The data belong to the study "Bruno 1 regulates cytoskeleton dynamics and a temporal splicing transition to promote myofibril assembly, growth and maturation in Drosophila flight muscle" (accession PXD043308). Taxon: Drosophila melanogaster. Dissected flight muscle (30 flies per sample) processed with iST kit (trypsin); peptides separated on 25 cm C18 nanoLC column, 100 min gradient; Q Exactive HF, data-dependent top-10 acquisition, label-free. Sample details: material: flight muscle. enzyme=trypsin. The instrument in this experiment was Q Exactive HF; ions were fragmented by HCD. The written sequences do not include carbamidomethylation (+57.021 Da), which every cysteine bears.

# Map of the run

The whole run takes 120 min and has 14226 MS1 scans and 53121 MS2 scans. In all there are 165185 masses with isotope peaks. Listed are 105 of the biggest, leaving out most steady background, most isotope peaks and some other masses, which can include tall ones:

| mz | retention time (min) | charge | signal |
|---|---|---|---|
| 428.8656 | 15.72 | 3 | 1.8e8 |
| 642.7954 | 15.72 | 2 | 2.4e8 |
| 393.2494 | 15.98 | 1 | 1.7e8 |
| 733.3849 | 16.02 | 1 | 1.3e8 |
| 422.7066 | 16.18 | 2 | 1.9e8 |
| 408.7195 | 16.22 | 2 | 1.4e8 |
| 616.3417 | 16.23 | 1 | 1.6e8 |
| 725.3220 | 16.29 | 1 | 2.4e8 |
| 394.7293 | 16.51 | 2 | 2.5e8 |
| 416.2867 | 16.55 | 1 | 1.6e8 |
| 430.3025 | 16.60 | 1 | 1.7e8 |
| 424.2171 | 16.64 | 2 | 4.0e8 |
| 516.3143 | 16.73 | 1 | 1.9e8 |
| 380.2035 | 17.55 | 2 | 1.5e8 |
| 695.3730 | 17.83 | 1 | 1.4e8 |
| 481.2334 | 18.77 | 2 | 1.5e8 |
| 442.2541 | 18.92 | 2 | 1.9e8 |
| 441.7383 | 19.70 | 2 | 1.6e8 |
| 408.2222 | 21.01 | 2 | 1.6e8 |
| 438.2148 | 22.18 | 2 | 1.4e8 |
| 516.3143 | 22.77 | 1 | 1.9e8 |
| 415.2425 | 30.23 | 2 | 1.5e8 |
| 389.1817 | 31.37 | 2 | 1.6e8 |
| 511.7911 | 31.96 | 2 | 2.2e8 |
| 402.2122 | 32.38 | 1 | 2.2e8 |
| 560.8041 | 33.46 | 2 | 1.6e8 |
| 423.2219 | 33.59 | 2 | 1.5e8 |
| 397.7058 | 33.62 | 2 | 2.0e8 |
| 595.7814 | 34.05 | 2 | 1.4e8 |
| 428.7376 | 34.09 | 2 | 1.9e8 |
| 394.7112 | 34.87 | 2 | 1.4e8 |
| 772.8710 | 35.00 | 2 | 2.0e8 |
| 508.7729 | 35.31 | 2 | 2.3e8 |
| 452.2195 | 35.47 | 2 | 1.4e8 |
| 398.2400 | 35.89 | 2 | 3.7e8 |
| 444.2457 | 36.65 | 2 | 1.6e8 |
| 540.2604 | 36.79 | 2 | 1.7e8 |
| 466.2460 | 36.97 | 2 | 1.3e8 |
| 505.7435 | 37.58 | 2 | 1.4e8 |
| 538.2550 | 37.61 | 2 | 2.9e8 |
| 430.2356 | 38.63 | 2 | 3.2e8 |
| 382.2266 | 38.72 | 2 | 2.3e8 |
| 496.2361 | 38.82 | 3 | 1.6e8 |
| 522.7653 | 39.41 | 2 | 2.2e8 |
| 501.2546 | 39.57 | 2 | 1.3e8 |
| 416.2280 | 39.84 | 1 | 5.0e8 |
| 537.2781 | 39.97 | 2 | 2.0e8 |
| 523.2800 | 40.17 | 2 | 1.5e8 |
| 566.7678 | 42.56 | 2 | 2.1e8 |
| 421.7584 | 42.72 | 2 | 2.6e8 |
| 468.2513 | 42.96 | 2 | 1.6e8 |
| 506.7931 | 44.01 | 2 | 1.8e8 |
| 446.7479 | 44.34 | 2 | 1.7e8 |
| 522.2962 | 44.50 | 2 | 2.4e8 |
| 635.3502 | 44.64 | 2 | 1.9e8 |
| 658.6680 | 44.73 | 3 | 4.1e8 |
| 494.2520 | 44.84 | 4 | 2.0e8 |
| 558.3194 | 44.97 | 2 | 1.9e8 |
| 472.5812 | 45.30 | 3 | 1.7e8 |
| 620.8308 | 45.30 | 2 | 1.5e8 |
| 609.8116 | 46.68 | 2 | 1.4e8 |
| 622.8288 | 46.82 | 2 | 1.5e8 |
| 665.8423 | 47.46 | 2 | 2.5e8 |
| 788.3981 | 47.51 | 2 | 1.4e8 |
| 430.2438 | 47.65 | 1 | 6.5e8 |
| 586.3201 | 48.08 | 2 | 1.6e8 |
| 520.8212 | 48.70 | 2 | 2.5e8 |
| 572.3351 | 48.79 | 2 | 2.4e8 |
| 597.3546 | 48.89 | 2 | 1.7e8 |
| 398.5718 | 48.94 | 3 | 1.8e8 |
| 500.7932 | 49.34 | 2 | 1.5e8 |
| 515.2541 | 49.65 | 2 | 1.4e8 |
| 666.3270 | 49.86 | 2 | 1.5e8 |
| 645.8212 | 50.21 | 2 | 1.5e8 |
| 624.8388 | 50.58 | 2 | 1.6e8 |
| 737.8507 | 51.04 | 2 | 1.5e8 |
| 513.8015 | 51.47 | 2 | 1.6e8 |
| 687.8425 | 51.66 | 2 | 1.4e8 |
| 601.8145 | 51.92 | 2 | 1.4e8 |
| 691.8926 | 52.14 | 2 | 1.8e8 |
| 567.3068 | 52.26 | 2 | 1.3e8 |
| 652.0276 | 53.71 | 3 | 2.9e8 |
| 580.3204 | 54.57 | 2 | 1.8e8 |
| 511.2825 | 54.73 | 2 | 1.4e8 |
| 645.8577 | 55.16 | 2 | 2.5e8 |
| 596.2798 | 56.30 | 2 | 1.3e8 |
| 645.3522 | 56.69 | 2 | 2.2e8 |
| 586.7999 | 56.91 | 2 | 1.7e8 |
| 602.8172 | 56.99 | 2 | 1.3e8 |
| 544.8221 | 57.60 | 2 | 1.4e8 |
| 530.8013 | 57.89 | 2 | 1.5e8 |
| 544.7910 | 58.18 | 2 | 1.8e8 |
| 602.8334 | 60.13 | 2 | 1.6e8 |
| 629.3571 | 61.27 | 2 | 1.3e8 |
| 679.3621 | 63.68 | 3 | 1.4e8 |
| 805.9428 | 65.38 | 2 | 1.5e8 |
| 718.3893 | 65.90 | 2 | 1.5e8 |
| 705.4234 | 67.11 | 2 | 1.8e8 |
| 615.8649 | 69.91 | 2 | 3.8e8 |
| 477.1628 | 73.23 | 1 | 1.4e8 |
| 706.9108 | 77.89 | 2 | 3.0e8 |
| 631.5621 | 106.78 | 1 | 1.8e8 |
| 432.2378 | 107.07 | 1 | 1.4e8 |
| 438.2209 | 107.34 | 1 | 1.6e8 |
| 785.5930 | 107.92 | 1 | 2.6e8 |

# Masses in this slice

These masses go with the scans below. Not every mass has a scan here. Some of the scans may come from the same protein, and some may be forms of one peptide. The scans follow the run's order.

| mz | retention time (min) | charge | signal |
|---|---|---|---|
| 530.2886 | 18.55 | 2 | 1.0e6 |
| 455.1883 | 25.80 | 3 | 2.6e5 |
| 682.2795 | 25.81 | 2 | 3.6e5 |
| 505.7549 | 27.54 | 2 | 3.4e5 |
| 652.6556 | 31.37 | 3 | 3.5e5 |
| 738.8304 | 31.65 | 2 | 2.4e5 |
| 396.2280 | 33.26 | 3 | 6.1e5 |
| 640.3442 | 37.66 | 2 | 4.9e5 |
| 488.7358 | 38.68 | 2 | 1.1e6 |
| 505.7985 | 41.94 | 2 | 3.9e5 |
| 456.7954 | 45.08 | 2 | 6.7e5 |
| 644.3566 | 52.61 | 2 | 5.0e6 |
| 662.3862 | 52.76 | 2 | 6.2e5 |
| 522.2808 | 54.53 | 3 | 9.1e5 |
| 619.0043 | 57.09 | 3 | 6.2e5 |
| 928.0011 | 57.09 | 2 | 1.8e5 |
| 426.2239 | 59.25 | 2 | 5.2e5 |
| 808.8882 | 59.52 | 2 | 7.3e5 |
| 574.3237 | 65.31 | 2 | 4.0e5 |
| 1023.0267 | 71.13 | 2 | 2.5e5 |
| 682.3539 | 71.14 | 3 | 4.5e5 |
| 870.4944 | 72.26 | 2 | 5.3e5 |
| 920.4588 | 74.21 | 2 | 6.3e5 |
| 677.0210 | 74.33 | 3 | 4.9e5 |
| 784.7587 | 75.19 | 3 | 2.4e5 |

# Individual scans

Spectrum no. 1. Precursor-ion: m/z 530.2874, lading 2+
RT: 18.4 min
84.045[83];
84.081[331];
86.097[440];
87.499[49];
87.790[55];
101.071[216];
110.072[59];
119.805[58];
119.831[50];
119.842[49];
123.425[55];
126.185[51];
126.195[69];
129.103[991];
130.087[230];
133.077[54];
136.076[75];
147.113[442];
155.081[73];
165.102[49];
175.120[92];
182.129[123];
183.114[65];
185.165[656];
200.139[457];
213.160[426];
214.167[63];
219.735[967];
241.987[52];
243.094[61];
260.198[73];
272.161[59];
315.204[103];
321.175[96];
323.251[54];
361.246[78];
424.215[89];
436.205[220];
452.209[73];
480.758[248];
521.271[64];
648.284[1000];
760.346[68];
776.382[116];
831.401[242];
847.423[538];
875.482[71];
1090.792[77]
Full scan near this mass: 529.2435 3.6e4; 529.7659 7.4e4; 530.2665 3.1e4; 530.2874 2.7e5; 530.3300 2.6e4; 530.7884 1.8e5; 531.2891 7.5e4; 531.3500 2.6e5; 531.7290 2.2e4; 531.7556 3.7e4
Putative peptide: VLAKPDDSSK
ID confidence: 0.99
From: Ankyrin 2, isoform U (Ank2, M9MRX4)
Interpreted peaks: 84.081 = Imm-K-NH3, 86.097 = Imm-L/I, 129.103 = y1-H2O, 130.087 = y1-NH3, 147.113 = y1, 185.165 = a2, 200.139 = internal AK, 213.160 = b2, 321.175 = y3, 424.215 = y8(2+), 436.205 = y4, 480.758 = y9(2+), 648.284 = y6, 776.382 = y7, 847.423 = y8

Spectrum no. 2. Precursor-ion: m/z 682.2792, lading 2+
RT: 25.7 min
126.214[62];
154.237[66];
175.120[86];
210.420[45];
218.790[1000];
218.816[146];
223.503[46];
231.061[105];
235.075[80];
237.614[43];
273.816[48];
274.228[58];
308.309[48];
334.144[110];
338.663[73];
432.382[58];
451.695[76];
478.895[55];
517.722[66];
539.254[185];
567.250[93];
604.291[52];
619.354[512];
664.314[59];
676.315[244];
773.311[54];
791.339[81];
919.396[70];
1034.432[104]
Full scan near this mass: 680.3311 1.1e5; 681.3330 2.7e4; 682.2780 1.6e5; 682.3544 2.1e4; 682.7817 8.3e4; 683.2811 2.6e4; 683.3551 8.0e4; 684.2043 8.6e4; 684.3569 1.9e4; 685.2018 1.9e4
Putative peptide: DDVDQDHSYNR
ID confidence: 0.99
From: LD31235p (TORIP, Q9VW40)
Interpreted peaks: 175.120 = y1, 231.061 = b2, 338.663 = y5(2+), 451.695 = y7-NH3(2+), 517.722 = y8(2+), 539.254 = y4, 567.250 = y9(2+), 676.315 = y5, 791.339 = y6, 919.396 = y7, 1034.432 = y8

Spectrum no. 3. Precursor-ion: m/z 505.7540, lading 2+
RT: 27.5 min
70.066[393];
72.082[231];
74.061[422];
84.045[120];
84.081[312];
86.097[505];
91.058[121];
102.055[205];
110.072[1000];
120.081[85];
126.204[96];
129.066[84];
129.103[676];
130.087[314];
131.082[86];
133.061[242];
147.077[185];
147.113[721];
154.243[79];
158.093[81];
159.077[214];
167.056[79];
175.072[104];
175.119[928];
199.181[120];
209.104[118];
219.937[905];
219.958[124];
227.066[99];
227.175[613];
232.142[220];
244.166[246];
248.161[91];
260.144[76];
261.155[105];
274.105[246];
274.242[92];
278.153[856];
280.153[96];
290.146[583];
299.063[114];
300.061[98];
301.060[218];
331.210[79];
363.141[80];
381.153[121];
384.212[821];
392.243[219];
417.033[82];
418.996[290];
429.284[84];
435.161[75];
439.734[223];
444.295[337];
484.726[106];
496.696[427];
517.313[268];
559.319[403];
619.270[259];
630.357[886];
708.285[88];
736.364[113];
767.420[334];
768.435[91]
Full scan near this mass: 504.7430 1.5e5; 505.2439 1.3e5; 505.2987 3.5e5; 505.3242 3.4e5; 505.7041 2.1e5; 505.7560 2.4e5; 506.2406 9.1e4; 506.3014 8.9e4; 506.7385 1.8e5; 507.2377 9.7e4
Putative peptide: DQHADIVGR
ID confidence: 0.99
From: Ankyrin 2, isoform U (Ank2, M9MRX4)
Interpreted peaks: 72.082 = Imm-V, 84.045 = Imm-Q-NH3, 86.097 = Imm-L/I, 110.072 = Imm-H, 158.093 = y1-NH3, 175.119 = y1, 227.066 = b2-NH3, 232.142 = y2, 331.210 = y3, 363.141 = b3-H2O, 381.153 = b3, 384.212 = y7(2+), 435.161 = b4-NH3, 439.734 = y8-NH3(2+), 444.295 = y4, 559.319 = y5, 630.357 = y6, 767.420 = y7

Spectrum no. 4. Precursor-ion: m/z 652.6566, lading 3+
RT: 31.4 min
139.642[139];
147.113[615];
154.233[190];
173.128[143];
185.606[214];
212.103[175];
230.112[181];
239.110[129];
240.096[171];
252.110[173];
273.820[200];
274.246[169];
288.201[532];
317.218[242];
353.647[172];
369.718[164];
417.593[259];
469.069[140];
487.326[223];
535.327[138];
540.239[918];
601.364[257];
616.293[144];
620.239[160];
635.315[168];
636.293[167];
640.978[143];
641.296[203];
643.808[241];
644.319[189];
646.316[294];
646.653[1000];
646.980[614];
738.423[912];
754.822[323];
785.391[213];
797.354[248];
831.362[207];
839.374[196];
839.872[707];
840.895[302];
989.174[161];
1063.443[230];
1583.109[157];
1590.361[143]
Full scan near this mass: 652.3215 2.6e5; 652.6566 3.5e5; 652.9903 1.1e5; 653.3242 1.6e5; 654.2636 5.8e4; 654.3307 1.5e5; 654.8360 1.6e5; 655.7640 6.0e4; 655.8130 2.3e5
Putative peptide: QEQHNSINEHHNGIGIK as its M+1 isotope
ID confidence: 0.90
From: LD31235p (TORIP, Q9VW40)
Interpreted peaks: 147.113 = y1, 230.112 = a2, 240.096 = b2-H2O, 252.110 = internal HN, 317.218 = y3, 353.647 = b6-H2O(2+), 369.718 = y7(2+), 487.326 = y5, 601.364 = y6, 620.239 = b5-NH3, 646.316 = prec-H2O(3+), 646.653 = prec-NH3(3+), 738.423 = y7, 754.822 = b13-NH3(2+), 785.391 = y14(2+), 839.374 = b15-H2O(2+), 839.872 = b15-NH3(2+), 1063.443 = b9-NH3

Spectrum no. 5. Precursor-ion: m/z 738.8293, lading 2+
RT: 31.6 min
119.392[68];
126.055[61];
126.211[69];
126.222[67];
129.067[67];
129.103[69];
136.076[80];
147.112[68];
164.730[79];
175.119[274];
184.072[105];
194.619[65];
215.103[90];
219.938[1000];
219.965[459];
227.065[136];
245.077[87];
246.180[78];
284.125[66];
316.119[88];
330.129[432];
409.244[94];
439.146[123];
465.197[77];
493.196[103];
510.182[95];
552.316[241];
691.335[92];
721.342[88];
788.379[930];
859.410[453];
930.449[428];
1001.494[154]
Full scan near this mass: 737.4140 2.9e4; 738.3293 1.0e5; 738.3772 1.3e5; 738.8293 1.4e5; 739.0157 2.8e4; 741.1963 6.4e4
Putative peptide: EDETAAAPSQAEEK as its M+1 isotope
ID confidence: 0.99
From: Ankyrin 2, isoform U (Ank2, M9MRX4)
Interpreted peaks: 129.103 = y1-H2O, 147.112 = y1, 227.065 = b2-H2O, 245.077 = b2, 330.129 = internal AEE, 691.335 = y6, 788.379 = y7, 859.410 = y8, 930.449 = y9, 1001.494 = y10

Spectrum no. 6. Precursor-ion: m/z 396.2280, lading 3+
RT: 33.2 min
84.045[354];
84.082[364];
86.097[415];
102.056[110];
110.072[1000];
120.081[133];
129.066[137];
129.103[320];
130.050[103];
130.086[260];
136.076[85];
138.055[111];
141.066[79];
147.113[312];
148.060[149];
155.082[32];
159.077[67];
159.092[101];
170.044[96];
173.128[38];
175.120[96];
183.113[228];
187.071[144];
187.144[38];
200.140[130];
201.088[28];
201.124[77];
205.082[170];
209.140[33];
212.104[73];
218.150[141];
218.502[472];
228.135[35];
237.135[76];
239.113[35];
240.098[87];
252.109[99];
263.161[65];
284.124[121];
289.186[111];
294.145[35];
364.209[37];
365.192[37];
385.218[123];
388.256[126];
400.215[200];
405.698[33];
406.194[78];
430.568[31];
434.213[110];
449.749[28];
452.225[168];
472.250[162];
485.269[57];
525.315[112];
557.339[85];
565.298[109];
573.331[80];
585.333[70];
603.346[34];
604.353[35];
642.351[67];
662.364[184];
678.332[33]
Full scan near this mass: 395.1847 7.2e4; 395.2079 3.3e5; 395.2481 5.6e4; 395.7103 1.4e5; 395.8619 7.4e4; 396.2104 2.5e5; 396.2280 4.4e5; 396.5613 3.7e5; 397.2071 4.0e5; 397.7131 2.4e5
Putative peptide: HNISPLHVAAK
ID confidence: 0.99
From: Ankyrin 2, isoform U (Ank2, M9MRX4)
Interpreted peaks: 84.082 = Imm-K-NH3, 86.097 = Imm-L/I, 110.072 = Imm-H, 129.103 = y1-H2O, 130.086 = y1-NH3, 147.113 = y1, 200.140 = y2-H2O, 201.124 = y2-NH3, 209.140 = internal HV-CO, 218.150 = y2, 228.135 = internal NI, 237.135 = internal HV, 252.109 = b2, 263.161 = y5(2+), 289.186 = y3, 365.192 = b3, 388.256 = y4, 400.215 = b7(2+), 434.213 = b4-H2O, 449.749 = b8(2+), 452.225 = b4, 485.269 = b9(2+), 525.315 = y5, 662.364 = b6

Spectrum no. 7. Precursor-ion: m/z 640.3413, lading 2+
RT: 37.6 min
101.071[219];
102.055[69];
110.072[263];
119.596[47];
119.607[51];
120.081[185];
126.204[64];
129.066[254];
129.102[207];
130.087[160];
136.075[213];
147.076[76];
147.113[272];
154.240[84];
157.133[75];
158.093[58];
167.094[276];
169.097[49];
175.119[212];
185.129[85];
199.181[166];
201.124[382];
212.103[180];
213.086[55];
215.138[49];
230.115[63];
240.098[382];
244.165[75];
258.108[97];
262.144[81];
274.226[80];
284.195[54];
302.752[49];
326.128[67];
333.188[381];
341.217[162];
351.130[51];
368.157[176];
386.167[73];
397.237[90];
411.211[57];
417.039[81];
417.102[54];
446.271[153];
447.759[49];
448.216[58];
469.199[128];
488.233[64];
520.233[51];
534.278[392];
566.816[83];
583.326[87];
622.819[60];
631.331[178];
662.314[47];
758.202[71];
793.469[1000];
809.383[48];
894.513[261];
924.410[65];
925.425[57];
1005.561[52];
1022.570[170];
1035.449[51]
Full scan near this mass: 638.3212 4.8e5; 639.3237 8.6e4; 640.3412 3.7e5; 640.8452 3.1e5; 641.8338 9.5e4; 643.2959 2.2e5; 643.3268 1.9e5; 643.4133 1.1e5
Putative peptide: EQQTPLHIASR
ID confidence: 0.99
From: Ankyrin 2, isoform U (Ank2, M9MRX4)
Interpreted peaks: 101.071 = Imm-Q, 102.055 = a1, 110.072 = Imm-H, 157.133 = internal IA-CO, 158.093 = y1-NH3, 175.119 = y1, 185.129 = internal IA, 230.115 = a2, 240.098 = b2-H2O, 258.108 = b2, 333.188 = y3, 368.157 = b3-H2O, 386.167 = b3, 397.237 = y7(2+), 446.271 = y4, 447.759 = y8(2+), 469.199 = b4-H2O, 566.816 = y10-H2O(2+), 583.326 = y5, 631.331 = prec-H2O(2+), 793.469 = y7, 894.513 = y8, 1022.570 = y9

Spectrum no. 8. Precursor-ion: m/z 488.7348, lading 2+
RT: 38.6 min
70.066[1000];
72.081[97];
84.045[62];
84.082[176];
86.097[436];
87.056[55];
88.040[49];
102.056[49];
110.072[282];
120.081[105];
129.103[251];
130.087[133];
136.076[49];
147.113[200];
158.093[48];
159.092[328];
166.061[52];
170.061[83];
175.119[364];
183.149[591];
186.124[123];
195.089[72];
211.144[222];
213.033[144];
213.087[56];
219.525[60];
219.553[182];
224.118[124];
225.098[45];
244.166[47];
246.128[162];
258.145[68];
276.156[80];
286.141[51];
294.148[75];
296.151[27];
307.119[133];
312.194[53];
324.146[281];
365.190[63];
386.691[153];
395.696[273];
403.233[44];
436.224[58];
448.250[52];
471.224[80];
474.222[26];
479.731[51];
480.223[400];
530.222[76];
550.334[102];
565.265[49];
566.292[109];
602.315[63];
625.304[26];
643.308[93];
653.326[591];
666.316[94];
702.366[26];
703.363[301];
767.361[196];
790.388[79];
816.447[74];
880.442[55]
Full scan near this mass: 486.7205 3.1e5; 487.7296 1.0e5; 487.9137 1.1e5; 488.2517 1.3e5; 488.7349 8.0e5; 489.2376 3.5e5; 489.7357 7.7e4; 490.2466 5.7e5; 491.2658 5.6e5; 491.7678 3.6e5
Putative peptide: WHSYIDR
ID confidence: 0.99
From: Phenoloxidase 2 (PPO2, Q9V521)
Interpreted peaks: 86.097 = Imm-L/I, 88.040 = Imm-D, 110.072 = Imm-H, 136.076 = Imm-Y, 158.093 = y1-NH3, 159.092 = Imm-W, 175.119 = y1, 296.151 = a2, 324.146 = b2, 386.691 = y6-H2O(2+), 395.696 = y6(2+), 403.233 = y3, 479.731 = prec-H2O(2+), 480.223 = prec-NH3(2+), 566.292 = y4, 653.326 = y5, 790.388 = y6

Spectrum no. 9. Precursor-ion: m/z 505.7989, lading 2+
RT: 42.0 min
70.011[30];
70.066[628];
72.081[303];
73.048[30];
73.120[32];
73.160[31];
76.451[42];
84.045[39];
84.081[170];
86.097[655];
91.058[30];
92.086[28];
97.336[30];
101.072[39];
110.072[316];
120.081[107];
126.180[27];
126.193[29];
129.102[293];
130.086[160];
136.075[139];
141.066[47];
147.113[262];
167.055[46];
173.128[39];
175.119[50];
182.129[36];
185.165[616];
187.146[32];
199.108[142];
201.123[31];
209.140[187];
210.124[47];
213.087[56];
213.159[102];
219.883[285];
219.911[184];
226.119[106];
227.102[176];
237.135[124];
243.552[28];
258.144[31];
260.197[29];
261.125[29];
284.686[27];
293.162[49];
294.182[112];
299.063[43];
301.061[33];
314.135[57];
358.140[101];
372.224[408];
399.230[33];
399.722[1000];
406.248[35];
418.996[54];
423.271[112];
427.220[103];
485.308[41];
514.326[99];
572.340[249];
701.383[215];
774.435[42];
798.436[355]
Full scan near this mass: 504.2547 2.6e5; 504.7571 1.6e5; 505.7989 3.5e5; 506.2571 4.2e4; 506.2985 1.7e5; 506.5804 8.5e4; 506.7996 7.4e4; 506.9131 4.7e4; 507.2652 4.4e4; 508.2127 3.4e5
Putative peptide: LVPESLPQK
ID confidence: 0.99
From: IP17018p (CG3625, A1A6S8)
Interpreted peaks: 70.066 = Imm-P, 72.081 = Imm-V, 84.045 = Imm-E-H2O, 84.081 = Imm-K-NH3, 86.097 = Imm-L/I, 101.072 = Imm-Q, 129.102 = y1-H2O, 130.086 = y1-NH3, 147.113 = y1, 173.128 = internal SL-CO, 185.165 = a2, 199.108 = internal PE-CO, 201.123 = internal SL, 213.159 = b2, 226.119 = internal PQ, 227.102 = internal PE, 258.144 = y2-NH3, 314.135 = internal PES, 372.224 = y3, 399.722 = y7(2+), 427.220 = internal PESL, 485.308 = y4, 572.340 = y5, 701.383 = y6, 798.436 = y7

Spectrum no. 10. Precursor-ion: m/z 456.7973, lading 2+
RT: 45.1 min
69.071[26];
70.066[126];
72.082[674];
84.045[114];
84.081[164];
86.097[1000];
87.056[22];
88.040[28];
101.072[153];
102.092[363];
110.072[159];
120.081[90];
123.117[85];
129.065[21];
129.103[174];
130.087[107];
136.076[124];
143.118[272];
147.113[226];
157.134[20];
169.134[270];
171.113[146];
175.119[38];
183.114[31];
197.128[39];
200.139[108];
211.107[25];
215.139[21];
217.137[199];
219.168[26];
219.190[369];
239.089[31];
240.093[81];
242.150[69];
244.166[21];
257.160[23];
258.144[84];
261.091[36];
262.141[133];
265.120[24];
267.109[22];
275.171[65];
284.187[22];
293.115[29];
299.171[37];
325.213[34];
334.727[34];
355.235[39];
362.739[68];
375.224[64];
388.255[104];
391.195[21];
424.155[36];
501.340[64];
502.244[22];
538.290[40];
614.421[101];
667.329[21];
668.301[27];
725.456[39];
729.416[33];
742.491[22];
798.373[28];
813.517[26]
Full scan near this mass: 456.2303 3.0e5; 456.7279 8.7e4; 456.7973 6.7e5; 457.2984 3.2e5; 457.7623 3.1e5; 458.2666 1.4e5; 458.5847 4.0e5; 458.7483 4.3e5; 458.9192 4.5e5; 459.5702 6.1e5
Putative peptide: VAQLLLQK
ID confidence: 0.99
From: Ankyrin 2, isoform U (Ank2, M9MRX4)
Interpreted peaks: 72.082 = Imm-V, 84.045 = Imm-Q-NH3, 84.081 = Imm-K-NH3, 86.097 = Imm-L/I, 101.072 = Imm-Q, 129.103 = y1-H2O, 130.087 = y1-NH3, 143.118 = a2, 147.113 = y1, 171.113 = b2, 242.150 = internal QL, 257.160 = y2-H2O, 258.144 = y2-NH3, 275.171 = y2, 299.171 = b3, 355.235 = internal QLL, 388.255 = y3, 501.340 = y4, 614.421 = y5, 725.456 = y6-NH3, 742.491 = y6, 813.517 = y7

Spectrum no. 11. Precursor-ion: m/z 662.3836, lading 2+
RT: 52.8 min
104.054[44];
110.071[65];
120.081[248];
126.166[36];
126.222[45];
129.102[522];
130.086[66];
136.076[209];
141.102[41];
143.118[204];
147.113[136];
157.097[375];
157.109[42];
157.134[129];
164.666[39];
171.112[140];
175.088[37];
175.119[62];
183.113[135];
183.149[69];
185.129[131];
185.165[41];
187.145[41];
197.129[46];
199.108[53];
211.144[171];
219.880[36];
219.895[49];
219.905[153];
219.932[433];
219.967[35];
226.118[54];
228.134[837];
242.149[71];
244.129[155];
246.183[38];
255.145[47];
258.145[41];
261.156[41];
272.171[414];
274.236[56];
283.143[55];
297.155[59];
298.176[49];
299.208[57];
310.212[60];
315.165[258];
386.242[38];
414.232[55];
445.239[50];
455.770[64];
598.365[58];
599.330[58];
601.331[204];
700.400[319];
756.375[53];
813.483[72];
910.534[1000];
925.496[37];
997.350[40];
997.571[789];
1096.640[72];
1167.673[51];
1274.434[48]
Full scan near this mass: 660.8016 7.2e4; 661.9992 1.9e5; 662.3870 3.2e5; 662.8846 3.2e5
Putative peptide: GVAVSPIVTVEPR
ID confidence: 0.99
From: Ankyrin 2, isoform U (Ank2, M9MRX4)
Interpreted peaks: 129.102 = a2, 143.118 = internal VA-CO, 157.097 = b2, 157.109 = y1-H2O, 171.112 = internal VA, 175.119 = y1, 183.149 = internal PI-CO, 211.144 = internal PI, 228.134 = b3, 255.145 = y2-NH3, 258.145 = internal AVS, 272.171 = y2, 298.176 = internal SPI, 310.212 = internal PIV, 386.242 = a5, 414.232 = b5, 455.770 = y8(2+), 601.331 = y5, 700.400 = y6, 813.483 = y7, 910.534 = y8, 997.571 = y9, 1096.640 = y10, 1167.673 = y11

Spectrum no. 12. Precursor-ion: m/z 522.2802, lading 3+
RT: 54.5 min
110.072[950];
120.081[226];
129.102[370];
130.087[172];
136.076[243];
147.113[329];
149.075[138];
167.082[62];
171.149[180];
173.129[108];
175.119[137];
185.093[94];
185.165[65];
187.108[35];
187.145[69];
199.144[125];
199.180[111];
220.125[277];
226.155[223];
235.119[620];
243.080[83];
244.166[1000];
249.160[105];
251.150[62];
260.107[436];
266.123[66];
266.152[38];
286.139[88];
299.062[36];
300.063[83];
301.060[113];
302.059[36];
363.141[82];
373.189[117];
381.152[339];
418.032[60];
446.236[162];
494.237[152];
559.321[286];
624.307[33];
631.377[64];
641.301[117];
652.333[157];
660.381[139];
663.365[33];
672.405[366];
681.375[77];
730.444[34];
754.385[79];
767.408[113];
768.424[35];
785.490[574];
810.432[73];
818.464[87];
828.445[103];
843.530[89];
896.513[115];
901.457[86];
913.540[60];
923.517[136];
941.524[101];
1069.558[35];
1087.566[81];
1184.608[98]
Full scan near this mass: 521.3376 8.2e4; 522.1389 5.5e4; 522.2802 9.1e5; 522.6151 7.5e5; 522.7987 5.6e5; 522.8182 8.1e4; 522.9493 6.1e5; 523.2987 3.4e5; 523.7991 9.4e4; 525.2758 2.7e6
Putative peptide: HPSVFLFLHQDPK
ID confidence: 0.99
From: LD31235p (TORIP, Q9VW40)
Interpreted peaks: 110.072 = Imm-H, 120.081 = Imm-F, 129.102 = y1-H2O, 130.087 = y1-NH3, 147.113 = y1, 226.155 = y2-H2O, 235.119 = b2, 244.166 = y2, 381.152 = internal HQD, 494.237 = internal LHQD, 624.307 = y5, 652.333 = b11-H2O(2+), 663.365 = b6-H2O, 681.375 = b6, 810.432 = b7-H2O, 828.445 = b7, 923.517 = b8-H2O, 941.524 = b8
Apparently also in the isolation window: MQIILGVDR, charge 2, m/z 522.80; its peaks: 175.119 = y1, 260.107 = b2, 373.189 = b3, 446.236 = y4, 559.321 = y5, 672.405 = y6, 785.490 = y7

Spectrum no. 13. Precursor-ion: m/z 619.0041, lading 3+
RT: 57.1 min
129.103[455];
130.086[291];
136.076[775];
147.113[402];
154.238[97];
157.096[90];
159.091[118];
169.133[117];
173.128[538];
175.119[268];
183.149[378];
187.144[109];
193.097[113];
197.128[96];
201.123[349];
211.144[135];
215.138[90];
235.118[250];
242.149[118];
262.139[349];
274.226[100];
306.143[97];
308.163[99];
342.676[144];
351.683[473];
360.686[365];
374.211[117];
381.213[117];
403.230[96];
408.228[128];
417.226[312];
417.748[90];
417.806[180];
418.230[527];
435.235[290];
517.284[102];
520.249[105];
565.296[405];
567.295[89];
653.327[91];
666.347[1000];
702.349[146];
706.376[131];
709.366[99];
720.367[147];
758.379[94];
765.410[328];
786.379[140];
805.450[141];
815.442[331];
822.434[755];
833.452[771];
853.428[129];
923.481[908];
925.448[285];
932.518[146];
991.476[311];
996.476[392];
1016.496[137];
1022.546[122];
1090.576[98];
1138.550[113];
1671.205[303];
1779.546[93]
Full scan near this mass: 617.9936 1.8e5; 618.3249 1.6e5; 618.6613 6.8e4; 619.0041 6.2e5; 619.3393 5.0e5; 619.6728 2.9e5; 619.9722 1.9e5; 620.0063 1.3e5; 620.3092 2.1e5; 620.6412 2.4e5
Putative peptide: PISHPTSLVTGVTFGVDK
ID confidence: 0.99
From: Ankyrin 2, isoform U (Ank2, M9MRX4)
Interpreted peaks: 129.103 = y1-H2O, 130.086 = y1-NH3, 147.113 = y1, 157.096 = internal GV, 173.128 = internal IS-CO, 183.149 = a2, 201.123 = internal IS, 211.144 = b2, 235.118 = internal HP, 262.139 = y2, 306.143 = internal TFG, 308.163 = b6-H2O(2+), 351.683 = b7-H2O(2+), 360.686 = b7(2+), 408.228 = b8-H2O(2+), 417.226 = b8(2+), 418.230 = y4, 435.235 = b4, 517.284 = b10(2+), 565.296 = y5, 666.347 = y6, 702.349 = b7-H2O, 720.367 = b7, 765.410 = y7, 805.450 = a8, 815.442 = b8-H2O, 822.434 = y8, 833.452 = b8, 923.481 = y9, 932.518 = b9, 1022.546 = y10, 1090.576 = b11

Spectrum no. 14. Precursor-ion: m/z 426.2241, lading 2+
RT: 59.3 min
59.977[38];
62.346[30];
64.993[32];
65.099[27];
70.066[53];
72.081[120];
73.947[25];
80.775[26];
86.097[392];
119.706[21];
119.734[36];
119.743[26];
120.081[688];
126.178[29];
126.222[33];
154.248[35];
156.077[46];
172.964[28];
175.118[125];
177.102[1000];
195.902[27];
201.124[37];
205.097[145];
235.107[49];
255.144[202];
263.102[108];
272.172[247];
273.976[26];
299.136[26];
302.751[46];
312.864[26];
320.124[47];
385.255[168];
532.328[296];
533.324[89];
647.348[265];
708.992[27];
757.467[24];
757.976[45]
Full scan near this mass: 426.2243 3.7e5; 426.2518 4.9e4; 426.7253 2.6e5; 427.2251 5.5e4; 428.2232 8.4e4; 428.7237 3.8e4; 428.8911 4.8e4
Putative peptide: GFDFLPR
ID confidence: 0.99
From: Phenoloxidase 2 (PPO2, Q9V521)
Interpreted peaks: 70.066 = Imm-P, 86.097 = Imm-L/I, 120.081 = Imm-F, 175.118 = y1, 177.102 = a2, 205.097 = b2, 235.107 = internal FD-CO, 255.144 = y2-NH3, 263.102 = internal FD, 272.172 = y2, 320.124 = b3, 385.255 = y3, 532.328 = y4, 647.348 = y5

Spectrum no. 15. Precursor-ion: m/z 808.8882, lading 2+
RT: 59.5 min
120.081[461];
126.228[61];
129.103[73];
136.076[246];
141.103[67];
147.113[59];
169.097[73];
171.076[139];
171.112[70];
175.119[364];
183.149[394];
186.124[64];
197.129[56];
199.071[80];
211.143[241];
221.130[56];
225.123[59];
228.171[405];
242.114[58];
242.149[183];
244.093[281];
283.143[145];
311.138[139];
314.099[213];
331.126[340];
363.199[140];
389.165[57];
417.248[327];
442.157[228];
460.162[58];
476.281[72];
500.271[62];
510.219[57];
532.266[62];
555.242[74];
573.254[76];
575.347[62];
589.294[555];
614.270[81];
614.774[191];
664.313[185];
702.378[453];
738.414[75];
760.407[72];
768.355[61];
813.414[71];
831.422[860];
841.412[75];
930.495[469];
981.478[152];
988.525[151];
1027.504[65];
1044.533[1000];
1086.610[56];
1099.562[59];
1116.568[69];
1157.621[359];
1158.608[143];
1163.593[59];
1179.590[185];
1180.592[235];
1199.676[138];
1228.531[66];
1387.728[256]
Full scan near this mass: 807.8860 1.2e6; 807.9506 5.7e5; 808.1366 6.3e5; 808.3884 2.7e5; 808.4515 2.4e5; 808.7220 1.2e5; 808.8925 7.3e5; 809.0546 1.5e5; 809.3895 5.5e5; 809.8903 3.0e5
Putative peptide: ESDQLNVEIGDLER
ID confidence: 0.90
From: Phenoloxidase 2 (PPO2, Q9V521)
Interpreted peaks: 171.112 = internal IG, 175.119 = y1, 199.071 = b2-H2O, 242.149 = internal QL, 244.093 = internal DQ, 314.099 = b3-H2O, 331.126 = internal SDQ, 417.248 = y3, 442.157 = b4-H2O, 460.162 = b4, 532.266 = y4, 555.242 = b5-H2O, 573.254 = b5, 589.294 = y5, 702.378 = y6, 768.355 = b7-H2O, 813.414 = y7-H2O, 831.422 = y7, 930.495 = y8, 1027.504 = y9-NH3, 1044.533 = y9, 1157.621 = y10

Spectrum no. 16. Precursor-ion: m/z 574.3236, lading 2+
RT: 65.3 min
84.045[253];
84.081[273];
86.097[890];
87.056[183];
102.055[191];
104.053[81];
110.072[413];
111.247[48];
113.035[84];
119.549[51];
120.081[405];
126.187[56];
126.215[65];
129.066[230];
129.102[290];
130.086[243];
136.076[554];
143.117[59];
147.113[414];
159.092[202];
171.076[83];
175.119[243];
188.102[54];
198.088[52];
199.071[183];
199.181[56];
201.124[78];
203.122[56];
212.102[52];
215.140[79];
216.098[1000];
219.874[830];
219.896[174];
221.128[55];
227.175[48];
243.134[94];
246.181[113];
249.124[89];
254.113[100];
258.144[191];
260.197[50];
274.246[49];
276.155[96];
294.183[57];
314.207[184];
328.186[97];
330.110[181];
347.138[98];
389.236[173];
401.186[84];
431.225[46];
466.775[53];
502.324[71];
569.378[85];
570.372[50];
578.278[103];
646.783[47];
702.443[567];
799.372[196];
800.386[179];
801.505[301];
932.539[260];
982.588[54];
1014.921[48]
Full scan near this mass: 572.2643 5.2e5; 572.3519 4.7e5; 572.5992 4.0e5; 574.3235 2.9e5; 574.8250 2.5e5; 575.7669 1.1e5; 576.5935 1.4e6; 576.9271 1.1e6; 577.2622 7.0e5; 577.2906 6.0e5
Putative peptide: TNMVSLLLEK
ID confidence: 0.99
From: Ankyrin 2, isoform U (Ank2, M9MRX4)
Interpreted peaks: 84.045 = Imm-E-H2O, 84.081 = Imm-K-NH3, 86.097 = Imm-L/I, 87.056 = Imm-N, 102.055 = Imm-E, 104.053 = Imm-M, 129.102 = y1-H2O, 130.086 = y1-NH3, 147.113 = y1, 188.102 = a2, 198.088 = b2-H2O, 199.071 = b2-NH3, 199.181 = internal LL-CO, 201.124 = internal SL, 215.140 = internal LE-CO, 216.098 = b2, 227.175 = internal LL, 243.134 = internal LE, 258.144 = y2-H2O, 276.155 = y2, 314.207 = internal SLL, 330.110 = b3-NH3, 347.138 = b3, 389.236 = y3, 466.775 = y8(2+), 502.324 = y4, 702.443 = y6, 801.505 = y7, 932.539 = y8

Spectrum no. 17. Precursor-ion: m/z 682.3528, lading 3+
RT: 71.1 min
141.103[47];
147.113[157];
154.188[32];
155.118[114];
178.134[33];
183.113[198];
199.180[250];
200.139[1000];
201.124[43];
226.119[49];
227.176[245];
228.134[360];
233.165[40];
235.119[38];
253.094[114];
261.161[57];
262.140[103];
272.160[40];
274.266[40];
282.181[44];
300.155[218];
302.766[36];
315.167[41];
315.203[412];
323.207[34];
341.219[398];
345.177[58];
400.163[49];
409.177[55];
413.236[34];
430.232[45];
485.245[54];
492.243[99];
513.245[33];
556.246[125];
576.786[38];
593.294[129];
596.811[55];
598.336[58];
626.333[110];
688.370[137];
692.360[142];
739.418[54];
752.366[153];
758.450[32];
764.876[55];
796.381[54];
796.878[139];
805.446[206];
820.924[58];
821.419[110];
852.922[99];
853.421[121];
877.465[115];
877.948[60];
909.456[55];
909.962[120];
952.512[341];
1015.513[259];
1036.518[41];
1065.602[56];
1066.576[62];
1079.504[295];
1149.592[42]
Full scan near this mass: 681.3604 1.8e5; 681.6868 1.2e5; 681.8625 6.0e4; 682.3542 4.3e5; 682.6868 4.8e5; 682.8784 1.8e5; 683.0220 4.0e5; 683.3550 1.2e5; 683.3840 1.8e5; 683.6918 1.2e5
Putative peptide: NLLLLFDHPTEPVFM[Oxidation]DK
ID confidence: 0.98
From: Phenoloxidase 2 (PPO2, Q9V521) (or a close relative)
Interpreted peaks: 147.113 = y1, 200.139 = a2, 228.134 = b2, 262.140 = y2, 323.207 = b3-H2O, 341.219 = b3, 345.177 = y3-CH4SO, 400.163 = internal FDH, 409.177 = y3, 492.243 = y4-CH4SO, 513.245 = internal LFDH, 556.246 = y4, 688.370 = y6-CH4SO, 752.366 = y6, 796.381 = y13(2+), 820.924 = y14-CH4SO(2+), 821.419 = y14-CH4SO(2+) M+1, 852.922 = y14(2+), 853.421 = y14(2+) M+1, 877.465 = y15-CH4SO(2+), 909.456 = y15(2+), 909.962 = y15(2+) M+1, 1015.513 = y9-CH4SO, 1079.504 = y9
Apparently also in the isolation window: ADIIFLVYDPAK, charge 2, m/z 682.88; its peaks: 300.155 = b3, 315.203 = y3, 430.232 = y4, 593.294 = y5, 692.360 = y6, 805.446 = y7, 952.512 = y8, 1065.602 = y9

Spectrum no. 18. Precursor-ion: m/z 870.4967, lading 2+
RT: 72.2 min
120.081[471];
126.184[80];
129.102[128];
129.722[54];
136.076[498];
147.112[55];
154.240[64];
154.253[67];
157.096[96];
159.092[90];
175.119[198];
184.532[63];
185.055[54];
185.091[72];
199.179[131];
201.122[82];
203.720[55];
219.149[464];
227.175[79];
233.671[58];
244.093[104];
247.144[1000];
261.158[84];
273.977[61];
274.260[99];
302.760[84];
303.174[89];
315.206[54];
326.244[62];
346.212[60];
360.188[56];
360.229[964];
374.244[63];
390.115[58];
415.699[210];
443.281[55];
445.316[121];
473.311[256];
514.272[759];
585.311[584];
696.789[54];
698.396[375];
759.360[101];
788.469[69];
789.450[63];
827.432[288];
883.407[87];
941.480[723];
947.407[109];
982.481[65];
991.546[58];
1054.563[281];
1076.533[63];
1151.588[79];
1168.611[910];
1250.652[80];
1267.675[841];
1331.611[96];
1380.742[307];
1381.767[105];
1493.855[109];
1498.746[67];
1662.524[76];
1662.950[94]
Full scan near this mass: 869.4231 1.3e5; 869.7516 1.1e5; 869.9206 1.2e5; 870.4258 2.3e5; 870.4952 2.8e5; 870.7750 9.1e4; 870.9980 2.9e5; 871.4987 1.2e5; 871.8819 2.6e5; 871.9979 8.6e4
Putative peptide: VFLIVNLNEIAPNGAR
ID confidence: 0.99
From: LD31235p (TORIP, Q9VW40)
Interpreted peaks: 120.081 = Imm-F, 175.119 = y1, 199.179 = internal LI-CO, 219.149 = a2, 227.175 = internal LI, 244.093 = internal NE, 247.144 = b2, 261.158 = internal FL, 303.174 = y3, 326.244 = internal LIV, 360.229 = b3, 374.244 = internal FLI, 445.316 = a4, 473.311 = b4, 514.272 = y5, 585.311 = y6, 698.396 = y7, 827.432 = y8, 941.480 = y9, 1054.563 = y10, 1151.588 = y11-NH3, 1168.611 = y11, 1250.652 = y12-NH3, 1267.675 = y12, 1380.742 = y13, 1493.855 = y14

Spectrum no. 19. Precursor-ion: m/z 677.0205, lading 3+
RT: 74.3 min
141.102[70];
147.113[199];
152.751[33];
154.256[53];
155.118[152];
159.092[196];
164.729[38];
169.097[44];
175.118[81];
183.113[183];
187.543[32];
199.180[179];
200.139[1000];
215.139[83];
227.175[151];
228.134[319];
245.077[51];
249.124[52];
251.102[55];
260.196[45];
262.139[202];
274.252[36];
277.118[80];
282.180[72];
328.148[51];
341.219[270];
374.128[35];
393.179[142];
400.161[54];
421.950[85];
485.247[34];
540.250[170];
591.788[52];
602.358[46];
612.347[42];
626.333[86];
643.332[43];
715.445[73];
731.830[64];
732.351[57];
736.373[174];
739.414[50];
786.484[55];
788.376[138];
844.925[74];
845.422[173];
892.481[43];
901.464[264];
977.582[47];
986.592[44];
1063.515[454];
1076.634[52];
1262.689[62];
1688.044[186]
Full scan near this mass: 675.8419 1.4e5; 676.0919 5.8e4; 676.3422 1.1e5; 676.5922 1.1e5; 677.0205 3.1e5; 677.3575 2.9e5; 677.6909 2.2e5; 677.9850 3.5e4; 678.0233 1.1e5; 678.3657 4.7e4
Compared with scan 17, this peptide measures about 16.00 Da lighter. Recurring here: that scan's b2, b3, y1 and y2. Moved by the same mass, divided by the ion's charge: scan 17's y3 to 393.179, y4 to 540.250, y6 to 736.373, y9 to 1063.515, y13(2+) to 788.376.
Putative peptide: NLLLLFDHPTEPVFMDK
ID confidence: 0.99
From: Phenoloxidase 2 (PPO2, Q9V521) (or a close relative)
Interpreted peaks: 147.113 = y1, 199.180 = internal LL-CO, 200.139 = a2, 227.175 = internal LL, 228.134 = b2, 262.139 = y2, 328.148 = internal PTE, 341.219 = b3, 393.179 = y3, 400.161 = internal FDH, 540.250 = y4, 591.788 = y10-H2O(2+), 731.830 = y12(2+), 736.373 = y6, 788.376 = y13(2+), 844.925 = y14(2+), 901.464 = y15(2+), 1063.515 = y9

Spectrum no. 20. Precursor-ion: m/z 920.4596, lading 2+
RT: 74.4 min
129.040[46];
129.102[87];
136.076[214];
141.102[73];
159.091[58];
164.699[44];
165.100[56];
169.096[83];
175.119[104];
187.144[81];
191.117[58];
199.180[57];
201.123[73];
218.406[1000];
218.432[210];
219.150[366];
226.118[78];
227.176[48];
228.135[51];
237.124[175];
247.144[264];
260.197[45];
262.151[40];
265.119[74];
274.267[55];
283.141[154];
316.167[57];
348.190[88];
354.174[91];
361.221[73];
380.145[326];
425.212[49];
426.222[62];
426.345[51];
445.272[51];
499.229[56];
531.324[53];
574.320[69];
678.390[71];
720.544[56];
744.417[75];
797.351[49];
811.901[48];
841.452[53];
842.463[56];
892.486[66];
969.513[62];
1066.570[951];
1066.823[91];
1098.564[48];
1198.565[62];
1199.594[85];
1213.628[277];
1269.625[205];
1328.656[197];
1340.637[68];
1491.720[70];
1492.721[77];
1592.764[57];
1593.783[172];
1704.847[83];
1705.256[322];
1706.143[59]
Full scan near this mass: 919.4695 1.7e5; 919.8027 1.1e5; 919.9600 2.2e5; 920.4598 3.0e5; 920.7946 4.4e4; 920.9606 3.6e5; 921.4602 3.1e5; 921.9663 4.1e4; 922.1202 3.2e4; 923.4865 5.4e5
Putative peptide: FVTYDFPQYFAVVSR as its M+1 isotope
ID confidence: 0.99
From: Ankyrin 2, isoform U (Ank2, M9MRX4)
Interpreted peaks: 136.076 = Imm-Y, 175.119 = y1, 219.150 = a2, 247.144 = b2, 262.151 = y2, 348.190 = b3, 361.221 = y3, 380.145 = internal TYD, 531.324 = y5, 678.390 = y6, 841.452 = y7, 969.513 = y8, 1066.570 = y9, 1213.628 = y10, 1328.656 = y11, 1491.720 = y12, 1492.721 = y12 M+1, 1592.764 = y13

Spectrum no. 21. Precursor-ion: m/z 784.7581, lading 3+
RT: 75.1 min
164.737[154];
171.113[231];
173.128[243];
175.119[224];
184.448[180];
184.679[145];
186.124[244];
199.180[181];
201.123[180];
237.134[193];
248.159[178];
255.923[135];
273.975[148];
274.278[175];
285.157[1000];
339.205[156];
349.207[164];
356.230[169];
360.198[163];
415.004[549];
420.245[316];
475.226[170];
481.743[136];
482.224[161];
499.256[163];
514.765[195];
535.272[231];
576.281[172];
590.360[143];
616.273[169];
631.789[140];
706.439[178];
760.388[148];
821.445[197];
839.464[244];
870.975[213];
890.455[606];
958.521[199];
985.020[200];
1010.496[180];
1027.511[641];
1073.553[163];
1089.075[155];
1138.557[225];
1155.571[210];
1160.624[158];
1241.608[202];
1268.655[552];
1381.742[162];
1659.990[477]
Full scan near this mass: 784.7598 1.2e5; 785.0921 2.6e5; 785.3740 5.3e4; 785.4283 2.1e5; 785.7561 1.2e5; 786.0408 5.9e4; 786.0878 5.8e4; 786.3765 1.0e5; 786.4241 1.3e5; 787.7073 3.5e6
Putative peptide: LGNVDIVM[Oxidation]LLLQHGAQVDATTK
ID confidence: 0.99
From: Ankyrin 2, isoform U (Ank2, M9MRX4)
Interpreted peaks: 171.113 = b2, 248.159 = y2, 285.157 = b3, 349.207 = y3, 420.245 = y4, 482.224 = b5-NH3, 499.256 = b5, 535.272 = y5, 821.445 = y15(2+), 870.975 = y16(2+), 890.455 = y9, 985.020 = y18(2+), 1010.496 = y10-NH3, 1027.511 = y10, 1138.557 = y11-NH3, 1155.571 = y11, 1268.655 = y12, 1381.742 = y13

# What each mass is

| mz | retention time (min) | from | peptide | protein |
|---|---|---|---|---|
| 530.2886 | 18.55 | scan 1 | VLAKPDDSSK | Ank2 |
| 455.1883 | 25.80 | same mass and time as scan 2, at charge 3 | DDVDQDHSYNR | TORIP |
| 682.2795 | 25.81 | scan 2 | DDVDQDHSYNR | TORIP |
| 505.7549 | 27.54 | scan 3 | DQHADIVGR | Ank2 |
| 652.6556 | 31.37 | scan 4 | QEQHNSINEHHNGIGIK as its M+1 isotope | TORIP |
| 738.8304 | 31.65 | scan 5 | EDETAAAPSQAEEK as its M+1 isotope | Ank2 |
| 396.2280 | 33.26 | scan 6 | HNISPLHVAAK | Ank2 |
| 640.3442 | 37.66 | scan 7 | EQQTPLHIASR | Ank2 |
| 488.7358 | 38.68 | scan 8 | WHSYIDR | PPO2 |
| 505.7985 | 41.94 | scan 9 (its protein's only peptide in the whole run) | LVPESLPQK | IP17018p (A1A6S8) (rests on one peptide) |
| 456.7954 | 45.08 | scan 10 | VAQLLLQK | Ank2 |
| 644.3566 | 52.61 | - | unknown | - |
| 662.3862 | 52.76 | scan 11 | GVAVSPIVTVEPR | Ank2 |
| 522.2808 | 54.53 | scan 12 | HPSVFLFLHQDPK | TORIP |
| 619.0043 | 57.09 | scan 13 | PISHPTSLVTGVTFGVDK | Ank2 |
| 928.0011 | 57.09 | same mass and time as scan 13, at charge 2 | PISHPTSLVTGVTFGVDK | Ank2 |
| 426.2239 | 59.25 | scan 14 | GFDFLPR | PPO2 |
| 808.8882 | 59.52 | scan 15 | ESDQLNVEIGDLER | PPO2 |
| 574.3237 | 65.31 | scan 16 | TNMVSLLLEK | Ank2 |
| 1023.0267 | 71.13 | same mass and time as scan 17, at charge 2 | NLLLLFDHPTEPVFM[Oxidation]DK | PPO2 (or a close relative) |
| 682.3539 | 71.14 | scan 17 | NLLLLFDHPTEPVFM[Oxidation]DK | PPO2 (or a close relative) |
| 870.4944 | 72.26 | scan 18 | VFLIVNLNEIAPNGAR | TORIP |
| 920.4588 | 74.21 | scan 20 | FVTYDFPQYFAVVSR as its M+1 isotope | Ank2 |
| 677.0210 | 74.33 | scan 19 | NLLLLFDHPTEPVFMDK | PPO2 (or a close relative) |
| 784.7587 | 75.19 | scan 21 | LGNVDIVM[Oxidation]LLLQHGAQVDATTK | Ank2 |

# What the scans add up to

- Scans 1, 3, 5, 6, 7, 10, 11, 13, 16, 20 and 21: 11 peptides of Ankyrin 2, isoform U (Ank2, M9MRX4). These scans cover residues 237-247, 251-260, 468-500, 550-557, 791-804, 1071-1085, 1142-1154, 1348-1356, 3424-3433 and 4452-4469 of its 13559 residues.
- Scans 2, 4, 12 and 18: 4 peptides of LD31235p (TORIP, Q9VW40). These scans cover residues 22-32, 80-96, 156-168 and 217-232 of its 301 residues.
- Scans 8, 14, 15, 17 and 19: 4 peptides of Phenoloxidase 2 (PPO2, Q9V521). These scans cover residues 6-22, 299-312, 404-410 and 463-469 of its 684 residues. 1 of the peptides could also come from a close relative.